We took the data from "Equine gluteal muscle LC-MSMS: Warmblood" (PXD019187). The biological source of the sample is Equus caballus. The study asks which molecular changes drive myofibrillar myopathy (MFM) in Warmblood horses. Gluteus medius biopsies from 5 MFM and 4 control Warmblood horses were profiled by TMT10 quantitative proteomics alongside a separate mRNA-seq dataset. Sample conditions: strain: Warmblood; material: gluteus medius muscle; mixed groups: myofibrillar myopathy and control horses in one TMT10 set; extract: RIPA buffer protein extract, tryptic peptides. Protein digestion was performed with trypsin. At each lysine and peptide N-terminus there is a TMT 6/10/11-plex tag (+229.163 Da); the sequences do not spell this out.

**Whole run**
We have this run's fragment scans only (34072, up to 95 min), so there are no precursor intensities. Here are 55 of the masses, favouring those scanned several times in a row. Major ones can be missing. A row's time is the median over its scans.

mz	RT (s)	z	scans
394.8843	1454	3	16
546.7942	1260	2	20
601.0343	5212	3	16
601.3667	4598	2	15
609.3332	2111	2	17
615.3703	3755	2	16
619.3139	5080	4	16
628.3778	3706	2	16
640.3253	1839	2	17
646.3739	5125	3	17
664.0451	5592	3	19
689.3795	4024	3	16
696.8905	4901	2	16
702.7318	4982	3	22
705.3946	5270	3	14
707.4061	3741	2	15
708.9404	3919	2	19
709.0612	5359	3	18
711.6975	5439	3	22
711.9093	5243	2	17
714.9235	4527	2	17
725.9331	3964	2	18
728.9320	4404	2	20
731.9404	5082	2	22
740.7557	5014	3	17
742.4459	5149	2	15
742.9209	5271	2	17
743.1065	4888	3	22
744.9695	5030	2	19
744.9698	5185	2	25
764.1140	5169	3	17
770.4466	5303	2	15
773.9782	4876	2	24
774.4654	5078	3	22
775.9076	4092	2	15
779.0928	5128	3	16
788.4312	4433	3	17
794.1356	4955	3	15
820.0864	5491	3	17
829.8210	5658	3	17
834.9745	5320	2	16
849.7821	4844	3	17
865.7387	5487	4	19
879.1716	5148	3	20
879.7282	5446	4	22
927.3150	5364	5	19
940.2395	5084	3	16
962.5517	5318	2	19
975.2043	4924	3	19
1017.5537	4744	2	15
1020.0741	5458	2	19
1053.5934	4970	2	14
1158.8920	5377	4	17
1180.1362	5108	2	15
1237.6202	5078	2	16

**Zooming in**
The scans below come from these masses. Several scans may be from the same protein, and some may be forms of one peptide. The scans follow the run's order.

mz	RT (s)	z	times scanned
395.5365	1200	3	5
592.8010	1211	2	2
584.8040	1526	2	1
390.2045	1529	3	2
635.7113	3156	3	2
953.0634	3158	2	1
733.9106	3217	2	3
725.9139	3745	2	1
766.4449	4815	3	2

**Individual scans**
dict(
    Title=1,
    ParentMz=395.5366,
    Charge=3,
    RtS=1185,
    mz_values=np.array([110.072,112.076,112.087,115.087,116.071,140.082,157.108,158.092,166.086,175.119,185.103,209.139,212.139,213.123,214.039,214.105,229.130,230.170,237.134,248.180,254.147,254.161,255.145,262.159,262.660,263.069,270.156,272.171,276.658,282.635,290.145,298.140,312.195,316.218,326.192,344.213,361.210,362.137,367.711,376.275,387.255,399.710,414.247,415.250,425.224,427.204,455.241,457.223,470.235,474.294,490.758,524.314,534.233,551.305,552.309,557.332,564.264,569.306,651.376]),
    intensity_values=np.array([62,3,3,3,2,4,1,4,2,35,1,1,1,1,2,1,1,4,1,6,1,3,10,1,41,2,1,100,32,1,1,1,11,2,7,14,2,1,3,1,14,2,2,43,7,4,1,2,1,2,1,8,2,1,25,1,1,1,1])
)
Fragment matches: y(1) +R 175.119; y(2) +P 272.171; y(4) +M[Oxidation]D 534.233; b(1) +N 344.213; b(2) +A 415.250; b(3) +H 552.309; b(3)^2 276.658; b(4) +V 651.376; b(4)^2 326.192; b(5)^2 +M[Oxidation] 399.710; b(6)^2 +D 457.223; y(1)-H2O 157.108; y(1)-NH3 158.092; y(2)-H2O 254.161; y(2)-NH3 255.145; y(4)-CH4SO 470.235; y(5)-CH4SO 569.306; a(1) 316.218; a(2) 387.255; a(3) 524.314; internal HV-CO 209.139; internal HV 237.134; internal M[Oxidation]D 263.069; internal VM[Oxidation]D 362.137; imm. H 110.072; imm. R-NH3 112.087; whole tag 230.170
Assignment: NAHVM[Oxidation]DPR
Certainty: 0.99
Not ruled out: none found
Source protein: NADH dehydrogenase [ubiquinone] 1 alpha subcomplex subunit 6 (NDUFA6, A0A9L0T724)

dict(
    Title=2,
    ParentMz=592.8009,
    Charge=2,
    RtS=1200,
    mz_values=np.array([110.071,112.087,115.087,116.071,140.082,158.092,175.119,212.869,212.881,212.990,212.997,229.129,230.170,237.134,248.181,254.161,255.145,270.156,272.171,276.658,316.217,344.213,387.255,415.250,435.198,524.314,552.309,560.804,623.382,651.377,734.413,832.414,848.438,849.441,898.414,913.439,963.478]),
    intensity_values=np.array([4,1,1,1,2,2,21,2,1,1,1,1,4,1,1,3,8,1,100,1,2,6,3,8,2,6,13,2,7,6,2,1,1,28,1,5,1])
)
Same neutral mass as scan 1, in a different charge state and at about the same time. Shared peaks include scan 1's b(1), b(2), b(3), b(4), y(1) and y(2).
Fragment matches: y(1) +R 175.119; y(2) +P 272.171; b(1) +N 344.213; b(2) +A 415.250; b(3) +H 552.309; b(4) +V 651.377; b(6) +M[Oxidation]D 913.439; y(1)-NH3 158.092; y(2)-H2O 254.161; y(2)-NH3 255.145; b(5)-CH4SO 734.413; b(6)-CH4SO 849.441; a(1) 316.217; a(2) 387.255; a(3) 524.314; a(4) 623.382; p-CH4SO^2 560.804; internal HV 237.134; imm. H 110.071; imm. R-NH3 112.087; whole tag 230.170
Assignment: NAHVM[Oxidation]DPR
Certainty: 0.99
Not ruled out: none found
Source protein: NADH dehydrogenase [ubiquinone] 1 alpha subcomplex subunit 6 (NDUFA6, A0A9L0T724)

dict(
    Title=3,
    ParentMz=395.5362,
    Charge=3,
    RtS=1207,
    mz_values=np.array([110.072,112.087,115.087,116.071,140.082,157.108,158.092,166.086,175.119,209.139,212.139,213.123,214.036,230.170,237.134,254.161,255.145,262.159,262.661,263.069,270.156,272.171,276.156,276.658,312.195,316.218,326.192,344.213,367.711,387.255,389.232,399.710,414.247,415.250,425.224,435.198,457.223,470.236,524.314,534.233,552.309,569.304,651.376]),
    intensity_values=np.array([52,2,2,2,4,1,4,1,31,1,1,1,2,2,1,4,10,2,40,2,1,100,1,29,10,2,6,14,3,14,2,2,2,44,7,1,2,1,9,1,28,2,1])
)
Same neutral mass as scan 2, in a different charge state and at about the same time. Shared peaks include scan 2's b(1), b(2), b(3), b(4), y(1) and y(2).
Fragment matches: y(1) +R 175.119; y(2) +P 272.171; y(4) +M[Oxidation]D 534.233; b(1) +N 344.213; b(2) +A 415.250; b(3) +H 552.309; b(3)^2 276.658; b(4) +V 651.376; b(4)^2 326.192; b(5)^2 +M[Oxidation] 399.710; b(6)^2 +D 457.223; y(1)-H2O 157.108; y(1)-NH3 158.092; y(2)-H2O 254.161; y(2)-NH3 255.145; y(4)-CH4SO 470.236; y(5)-CH4SO 569.304; a(1) 316.218; a(2) 387.255; a(3) 524.314; internal HV-CO 209.139; internal HV 237.134; internal M[Oxidation]D 263.069; imm. H 110.072; imm. R-NH3 112.087; whole tag 230.170
Assignment: NAHVM[Oxidation]DPR
Certainty: 0.99
Not ruled out: none found
Source protein: NADH dehydrogenase [ubiquinone] 1 alpha subcomplex subunit 6 (NDUFA6, A0A9L0T724)

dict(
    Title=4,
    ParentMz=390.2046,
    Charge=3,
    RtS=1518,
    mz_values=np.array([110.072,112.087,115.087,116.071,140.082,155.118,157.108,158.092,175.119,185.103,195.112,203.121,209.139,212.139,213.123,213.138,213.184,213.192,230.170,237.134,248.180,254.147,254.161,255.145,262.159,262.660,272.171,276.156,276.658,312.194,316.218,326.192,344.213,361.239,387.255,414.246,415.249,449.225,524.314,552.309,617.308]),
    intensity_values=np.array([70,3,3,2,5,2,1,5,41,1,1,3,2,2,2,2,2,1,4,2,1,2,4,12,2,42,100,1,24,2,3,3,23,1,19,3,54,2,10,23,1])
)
Relative to scan 3, this peptide measures about 15.99 Da lighter. Shared peaks include scan 3's b(1), b(2), b(3), b(3)^2, b(4)^2, y(1) and y(2). Moved by the same mass, divided by the ion's charge: that scan's b(6)^2 to 449.225.
Fragment matches: y(1) +R 175.119; y(2) +P 272.171; y(5) +VMD 617.308; b(1) +N 344.213; b(2) +A 415.249; b(3) +H 552.309; b(3)^2 276.658; b(4)^2 +V 326.192; b(6)^2 +MD 449.225; y(1)-H2O 157.108; y(1)-NH3 158.092; y(2)-H2O 254.161; y(2)-NH3 255.145; a(1) 316.218; a(2) 387.255; a(3) 524.314; internal HV-CO 209.139; internal HV 237.134; imm. H 110.072; imm. R-NH3 112.087; whole tag 230.170
Assignment: NAHVMDPR
Certainty: 0.99
Not ruled out: none found
Source protein: NADH dehydrogenase [ubiquinone] 1 alpha subcomplex subunit 6 (NDUFA6, A0A9L0T724)

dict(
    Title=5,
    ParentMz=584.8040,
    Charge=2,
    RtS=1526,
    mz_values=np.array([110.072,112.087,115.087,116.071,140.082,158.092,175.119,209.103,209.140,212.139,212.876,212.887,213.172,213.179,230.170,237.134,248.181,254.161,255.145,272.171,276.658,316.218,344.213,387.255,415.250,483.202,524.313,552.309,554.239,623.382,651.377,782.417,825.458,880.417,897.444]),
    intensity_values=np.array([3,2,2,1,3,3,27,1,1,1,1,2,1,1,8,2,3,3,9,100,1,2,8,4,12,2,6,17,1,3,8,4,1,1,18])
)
The same neutral mass as scan 4, at another charge and at about the same time. The peaks in common include that scan's b(1), b(2), b(3), y(1) and y(2).
Fragment matches: y(1) +R 175.119; y(2) +P 272.171; b(1) +N 344.213; b(2) +A 415.250; b(3) +H 552.309; b(4) +V 651.377; b(5) +M 782.417; b(6) +D 897.444; y(1)-NH3 158.092; y(2)-H2O 254.161; y(2)-NH3 255.145; b(6)-NH3 880.417; a(1) 316.218; a(2) 387.255; a(3) 524.313; a(4) 623.382; internal AH 209.103; internal HV-CO 209.140; internal HV 237.134; internal HVMD 483.202; imm. H 110.072; imm. R-NH3 112.087; whole tag 230.170
Assignment: NAHVMDPR
Certainty: 0.99
Not ruled out: none found
Source protein: NADH dehydrogenase [ubiquinone] 1 alpha subcomplex subunit 6 (NDUFA6, A0A9L0T724)

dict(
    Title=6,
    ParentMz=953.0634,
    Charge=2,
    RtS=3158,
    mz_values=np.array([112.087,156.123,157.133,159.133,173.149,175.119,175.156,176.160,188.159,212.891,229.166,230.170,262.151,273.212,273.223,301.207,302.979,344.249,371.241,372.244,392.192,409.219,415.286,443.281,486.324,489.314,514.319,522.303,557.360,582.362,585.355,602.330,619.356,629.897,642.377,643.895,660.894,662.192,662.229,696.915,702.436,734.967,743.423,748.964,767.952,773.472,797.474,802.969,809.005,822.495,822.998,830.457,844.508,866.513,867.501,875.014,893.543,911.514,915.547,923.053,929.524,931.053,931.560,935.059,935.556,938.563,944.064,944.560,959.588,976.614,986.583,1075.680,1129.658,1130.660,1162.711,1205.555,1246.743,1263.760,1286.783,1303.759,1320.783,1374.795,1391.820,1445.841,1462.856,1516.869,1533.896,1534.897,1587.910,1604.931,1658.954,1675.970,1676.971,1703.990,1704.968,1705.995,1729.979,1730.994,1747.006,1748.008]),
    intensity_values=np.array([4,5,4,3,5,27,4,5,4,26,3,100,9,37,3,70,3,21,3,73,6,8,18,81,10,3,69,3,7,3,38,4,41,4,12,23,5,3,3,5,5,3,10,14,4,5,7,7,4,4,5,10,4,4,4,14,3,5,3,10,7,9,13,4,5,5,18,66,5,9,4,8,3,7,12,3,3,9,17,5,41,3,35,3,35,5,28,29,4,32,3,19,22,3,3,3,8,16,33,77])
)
Fragment matches: y(1) +R 175.119; y(2) +S 262.151; y(3) +F 409.219; y(4) +I 522.303; y(5) +P 619.356; y(6) +K 976.614; y(7) +V 1075.680; y(8) +S 1162.711; y(9) +T 1263.760; y(10) +G 1320.783; y(10)^2 660.894; y(11) +A 1391.820; y(12) +A 1462.856; y(13) +A 1533.896; y(14) +A 1604.931; y(14)^2 802.969; b(1) +A 301.207; b(2) +A 372.244; b(3) +A 443.281; b(4) +A 514.319; b(5) +A 585.355; b(6) +G 642.377; b(7) +T 743.423; b(8) +S 830.457; b(9) +V 929.524; b(10) +K 1286.783; b(10)^2 643.895; b(12)^2 +PI 748.964; b(13)^2 +F 822.495; y(3)-NH3 392.192; y(5)-NH3 602.330; y(6)-NH3 959.588; y(9)-NH3 1246.743; y(10)-NH3 1303.759; y(11)-NH3 1374.795; y(12)-NH3 1445.841; y(13)-NH3 1516.869; y(14)-NH3 1587.910; b(9)-H2O 911.514; a(1) 273.212; a(2) 344.249; a(3) 415.286; a(4) 486.324; a(5) 557.360; p-H2O^2 944.064; p-NH3^2 944.560; imm. R-NH3 112.087; whole tag 230.170; b(13)^2+i 822.998; y(13)+i 1534.897
Assignment: AAAAAGTSVKPIFSR
Certainty: 0.99
Not ruled out: none found
Source protein: NADH dehydrogenase [ubiquinone] 1 alpha subcomplex subunit 6 (NDUFA6, A0A9L0T724)

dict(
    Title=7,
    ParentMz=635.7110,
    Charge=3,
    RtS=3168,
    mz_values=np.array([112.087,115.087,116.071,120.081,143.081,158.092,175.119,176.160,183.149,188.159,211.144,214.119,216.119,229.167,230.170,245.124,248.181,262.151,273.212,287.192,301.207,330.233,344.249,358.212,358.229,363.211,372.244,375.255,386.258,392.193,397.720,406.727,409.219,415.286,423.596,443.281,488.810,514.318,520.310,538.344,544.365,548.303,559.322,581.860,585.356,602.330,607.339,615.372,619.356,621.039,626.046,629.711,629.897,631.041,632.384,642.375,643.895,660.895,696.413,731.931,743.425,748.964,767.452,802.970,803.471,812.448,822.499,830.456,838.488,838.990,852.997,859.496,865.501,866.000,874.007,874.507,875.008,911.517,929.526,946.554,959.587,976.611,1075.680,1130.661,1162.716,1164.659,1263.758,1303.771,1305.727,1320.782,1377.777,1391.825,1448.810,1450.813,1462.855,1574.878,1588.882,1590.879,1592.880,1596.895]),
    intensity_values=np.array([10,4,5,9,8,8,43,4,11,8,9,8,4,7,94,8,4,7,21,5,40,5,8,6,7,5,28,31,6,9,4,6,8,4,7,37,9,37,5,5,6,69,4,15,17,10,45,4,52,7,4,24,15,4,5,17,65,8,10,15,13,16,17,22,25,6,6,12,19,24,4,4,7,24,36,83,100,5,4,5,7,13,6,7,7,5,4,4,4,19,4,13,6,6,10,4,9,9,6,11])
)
Same neutral mass as scan 6, at another charge and at about the same time. Shared peaks include scan 6's y(7), y(8), y(9), y(10), y(10)^2, y(11), y(12) and y(14)^2.
Fragment matches: y(1) +R 175.119; y(2) +S 262.151; y(3) +F 409.219; y(5) +PI 619.356; y(6) +K 976.611; y(6)^2 488.810; y(7) +V 1075.680; y(7)^2 538.344; y(8) +S 1162.716; y(8)^2 581.860; y(9) +T 1263.758; y(9)^2 632.384; y(10) +G 1320.782; y(10)^2 660.895; y(11) +A 1391.825; y(11)^2 696.413; y(12) +A 1462.855; y(12)^2 731.931; y(13)^2 +A 767.452; y(14)^2 +A 802.970; b(1) +A 301.207; b(2) +A 372.244; b(3) +A 443.281; b(4) +A 514.318; b(5) +A 585.356; b(6) +G 642.375; b(7) +T 743.425; b(8) +S 830.456; b(9) +V 929.526; b(10)^2 +K 643.895; b(12)^2 +PI 748.964; b(13)^2 +F 822.499; y(1)-NH3 158.092; y(2)-NH3 245.124; y(3)-NH3 392.193; y(5)-NH3 602.330; y(6)-NH3 959.587; b(8)-H2O 812.448; b(9)-H2O 911.517; a(1) 273.212; a(2) 344.249; a(3) 415.286; p-H2O^3 629.711; internal AA-CO 115.087; internal AA 143.081; internal PI-CO 183.149; internal PI 211.144; internal AAA 214.119; internal PIF 358.212; internal SVK 544.365; imm. R-NH3 112.087; imm. F 120.081; whole tag 230.170; y(14)^2+i 803.471
Assignment: AAAAAGTSVKPIFSR
Certainty: 0.99
Not ruled out: none found
Source protein: NADH dehydrogenase [ubiquinone] 1 alpha subcomplex subunit 6 (NDUFA6, A0A9L0T724)

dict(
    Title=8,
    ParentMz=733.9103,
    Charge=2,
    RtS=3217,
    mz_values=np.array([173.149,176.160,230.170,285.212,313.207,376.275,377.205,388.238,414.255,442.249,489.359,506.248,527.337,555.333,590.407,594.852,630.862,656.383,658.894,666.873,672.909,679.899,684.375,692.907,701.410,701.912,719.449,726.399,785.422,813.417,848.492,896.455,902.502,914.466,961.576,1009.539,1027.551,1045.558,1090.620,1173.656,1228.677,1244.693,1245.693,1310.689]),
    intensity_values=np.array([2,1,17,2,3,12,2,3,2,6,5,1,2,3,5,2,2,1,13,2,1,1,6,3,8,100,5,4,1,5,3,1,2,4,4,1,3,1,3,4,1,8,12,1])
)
Fragment matches: y(1) +K 376.275; y(2) +I 489.359; y(3) +T 590.407; y(4) +E 719.449; y(5) +E 848.492; y(6) +L 961.576; y(7) +E 1090.620; b(1) +M[Oxidation] 377.205; b(2) +E 506.248; b(2)-CH4SO 442.249; b(3)-CH4SO 555.333; b(4)-CH4SO 684.375; b(5)-CH4SO 813.417; b(6)-CH4SO 914.466; b(7)-CH4SO 1027.551; p-CH4SO^2 701.912; whole tag 230.170
Assignment: M[Oxidation]ELEETIK
Certainty: 0.90
Not ruled out: none found
Source protein: NADH dehydrogenase [ubiquinone] 1 alpha subcomplex subunit 6 (NDUFA6, A0A9L0T724)

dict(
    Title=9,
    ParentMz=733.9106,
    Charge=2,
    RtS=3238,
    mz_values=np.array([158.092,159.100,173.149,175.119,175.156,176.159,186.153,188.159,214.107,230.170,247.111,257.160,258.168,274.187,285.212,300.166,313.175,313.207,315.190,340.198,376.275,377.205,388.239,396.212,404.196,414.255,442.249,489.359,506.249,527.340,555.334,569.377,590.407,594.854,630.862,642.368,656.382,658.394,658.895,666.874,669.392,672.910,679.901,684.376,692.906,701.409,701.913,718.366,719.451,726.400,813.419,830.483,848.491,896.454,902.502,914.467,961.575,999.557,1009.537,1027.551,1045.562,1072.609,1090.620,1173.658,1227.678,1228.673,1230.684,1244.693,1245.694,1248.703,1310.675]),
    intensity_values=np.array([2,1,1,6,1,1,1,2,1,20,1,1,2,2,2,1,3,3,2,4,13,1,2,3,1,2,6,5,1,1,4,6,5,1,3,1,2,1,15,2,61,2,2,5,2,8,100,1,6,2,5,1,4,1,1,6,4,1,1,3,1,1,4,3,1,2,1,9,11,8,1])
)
The same precursor as scan 8 and at about the same time. Shared peaks include that scan's b(2), y(1), y(2), y(3), y(4), y(5), y(6) and y(7).
Fragment matches: y(1) +K 376.275; y(2) +I 489.359; y(3) +T 590.407; y(4) +E 719.451; y(5) +E 848.491; y(6) +L 961.575; y(7) +E 1090.620; b(1) +M[Oxidation] 377.205; b(2) +E 506.249; y(5)-H2O 830.483; y(7)-H2O 1072.609; b(2)-CH4SO 442.249; b(3)-CH4SO 555.334; b(4)-CH4SO 684.376; b(5)-CH4SO 813.419; b(6)-CH4SO 914.467; b(7)-CH4SO 1027.551; p-CH4SO^2 701.913; whole tag 230.170
Assignment: M[Oxidation]ELEETIK
Certainty: 0.90
Not ruled out: none found
Source protein: NADH dehydrogenase [ubiquinone] 1 alpha subcomplex subunit 6 (NDUFA6, A0A9L0T724)

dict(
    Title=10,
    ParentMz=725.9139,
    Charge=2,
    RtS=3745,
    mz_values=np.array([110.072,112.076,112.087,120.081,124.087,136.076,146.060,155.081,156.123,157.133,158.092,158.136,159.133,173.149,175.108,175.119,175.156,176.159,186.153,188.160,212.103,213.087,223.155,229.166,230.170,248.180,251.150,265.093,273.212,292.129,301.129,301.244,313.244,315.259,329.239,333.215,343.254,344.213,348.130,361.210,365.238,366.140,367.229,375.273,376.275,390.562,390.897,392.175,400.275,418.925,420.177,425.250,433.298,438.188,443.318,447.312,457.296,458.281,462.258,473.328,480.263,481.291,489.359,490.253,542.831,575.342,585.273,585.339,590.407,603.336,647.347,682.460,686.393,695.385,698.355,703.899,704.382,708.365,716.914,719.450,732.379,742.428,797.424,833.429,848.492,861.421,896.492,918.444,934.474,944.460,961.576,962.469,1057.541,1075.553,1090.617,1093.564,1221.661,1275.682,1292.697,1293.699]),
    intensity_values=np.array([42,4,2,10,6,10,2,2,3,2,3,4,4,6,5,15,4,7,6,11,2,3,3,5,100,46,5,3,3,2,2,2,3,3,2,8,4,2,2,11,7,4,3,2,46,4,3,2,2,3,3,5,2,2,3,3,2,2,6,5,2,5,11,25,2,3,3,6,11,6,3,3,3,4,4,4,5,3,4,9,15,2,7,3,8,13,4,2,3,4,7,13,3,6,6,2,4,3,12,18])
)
Compared with scan 8, the neutral mass is about 15.99 Da lighter. Shared peaks include that scan's y(1), y(2), y(3), y(4), y(5), y(6) and y(7). Moved by the same mass: that scan's b(1) to 361.210, b(2) to 490.253.
Fragment matches: y(1) +K 376.275; y(2) +I 489.359; y(3) +T 590.407; y(4) +E 719.450; y(5) +E 848.492; y(6) +L 961.576; y(6)^2 481.291; y(7) +E 1090.617; b(1) +M 361.210; b(2) +E 490.253; b(3) +L 603.336; b(4) +E 732.379; b(5) +E 861.421; b(6) +T 962.469; b(7) +I 1075.553; b(6)-H2O 944.460; b(7)-H2O 1057.541; a(1) 333.215; a(2) 462.258; a(3) 575.342; a(4) 704.382; a(5) 833.429; a(6) 934.474; p-H2O^2 716.914; whole tag 230.170
Assignment: MELEETIK
Certainty: 0.99
Not ruled out: none found
Source protein: NADH dehydrogenase [ubiquinone] 1 alpha subcomplex subunit 6 (NDUFA6, A0A9L0T724)

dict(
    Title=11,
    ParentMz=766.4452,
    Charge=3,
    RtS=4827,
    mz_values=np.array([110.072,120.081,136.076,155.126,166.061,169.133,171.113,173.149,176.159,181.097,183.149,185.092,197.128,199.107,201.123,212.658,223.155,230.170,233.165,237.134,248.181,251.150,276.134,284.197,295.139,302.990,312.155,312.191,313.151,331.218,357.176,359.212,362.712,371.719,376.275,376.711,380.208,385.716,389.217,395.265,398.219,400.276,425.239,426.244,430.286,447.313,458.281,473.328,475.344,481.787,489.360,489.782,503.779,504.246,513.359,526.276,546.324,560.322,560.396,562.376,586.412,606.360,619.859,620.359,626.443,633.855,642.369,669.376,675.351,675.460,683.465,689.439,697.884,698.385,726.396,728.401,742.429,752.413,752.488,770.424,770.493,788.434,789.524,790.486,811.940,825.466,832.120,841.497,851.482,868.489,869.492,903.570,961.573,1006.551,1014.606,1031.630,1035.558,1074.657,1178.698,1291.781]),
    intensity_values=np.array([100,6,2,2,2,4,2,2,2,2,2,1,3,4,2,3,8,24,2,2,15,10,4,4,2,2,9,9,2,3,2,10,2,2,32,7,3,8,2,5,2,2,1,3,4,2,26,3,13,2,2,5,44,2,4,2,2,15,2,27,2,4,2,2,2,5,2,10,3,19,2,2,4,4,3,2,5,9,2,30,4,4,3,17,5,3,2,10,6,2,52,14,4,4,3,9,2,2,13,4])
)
Fragment matches: y(1) +K 376.275; y(2) +V 475.344; y(3) +S 562.376; y(4) +I 675.460; y(5) +D 790.486; y(6) +L 903.570; y(7) +Q 1031.630; y(8) +F 1178.698; y(9) +L 1291.781; b(1) +E 359.212; b(2) +V 458.281; b(4) +PN 669.376; b(5) +T 770.424; b(6) +V 869.492; b(7) +H 1006.551; b(7)^2 503.779; b(8)^2 +L 560.322; b(9)^2 +F 633.855; b(10)^2 +Q 697.884; b(12)^2 +LD 811.940; b(13)^2 +I 868.489; y(7)-NH3 1014.606; b(5)-H2O 752.413; b(6)-H2O 851.482; a(1) 331.218; a(2) 430.286; a(5) 742.429; a(6) 841.497; internal VP-CO 169.133; internal VP 197.128; internal TV 201.123; internal HL-CO 223.155; internal VH 237.134; internal HL 251.150; internal FQ 276.134; internal PNT-H2O 295.139; internal PNT 313.151; internal QLD 357.176; internal LFQ 389.217; internal HLF 398.219; internal FQLD 504.246; internal HLFQ 526.276; imm. H 110.072; imm. F 120.081; whole tag 230.170; b(10)^2+i 698.385
Assignment: EVPNTVHLFQLDISVK
Certainty: 0.99
Not ruled out: none found
Source protein: NADH dehydrogenase [ubiquinone] 1 alpha subcomplex subunit 6 (NDUFA6, A0A9L0T724)
Probably co-isolated: TASADLPTVPLGSAVEAIK/3 at m/z 766.78, with y(2) 489.360; y(3) 560.396; b(5) 675.351; y(4) 689.439; b(6) 788.434

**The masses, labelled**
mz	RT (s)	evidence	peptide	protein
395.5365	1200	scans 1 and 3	NAHVM[Oxidation]DPR	NDUFA6
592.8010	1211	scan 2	NAHVM[Oxidation]DPR	NDUFA6
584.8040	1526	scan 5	NAHVMDPR	NDUFA6
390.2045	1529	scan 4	NAHVMDPR	NDUFA6
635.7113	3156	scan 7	AAAAAGTSVKPIFSR	NDUFA6
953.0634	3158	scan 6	AAAAAGTSVKPIFSR	NDUFA6
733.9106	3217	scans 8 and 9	M[Oxidation]ELEETIK	NDUFA6
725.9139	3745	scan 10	MELEETIK	NDUFA6
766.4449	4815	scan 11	EVPNTVHLFQLDISVK	NDUFA6

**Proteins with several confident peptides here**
- Scans 1, 2, 3, 4, 5, 6, 7, 8, 9, 10 and 11: 4 peptides of NADH dehydrogenase [ubiquinone] 1 alpha subcomplex subunit 6 (NDUFA6, A0A9L0T724). These scans cover residues 148-162, 181-196, 209-216 and 227-234 of its 267 residues.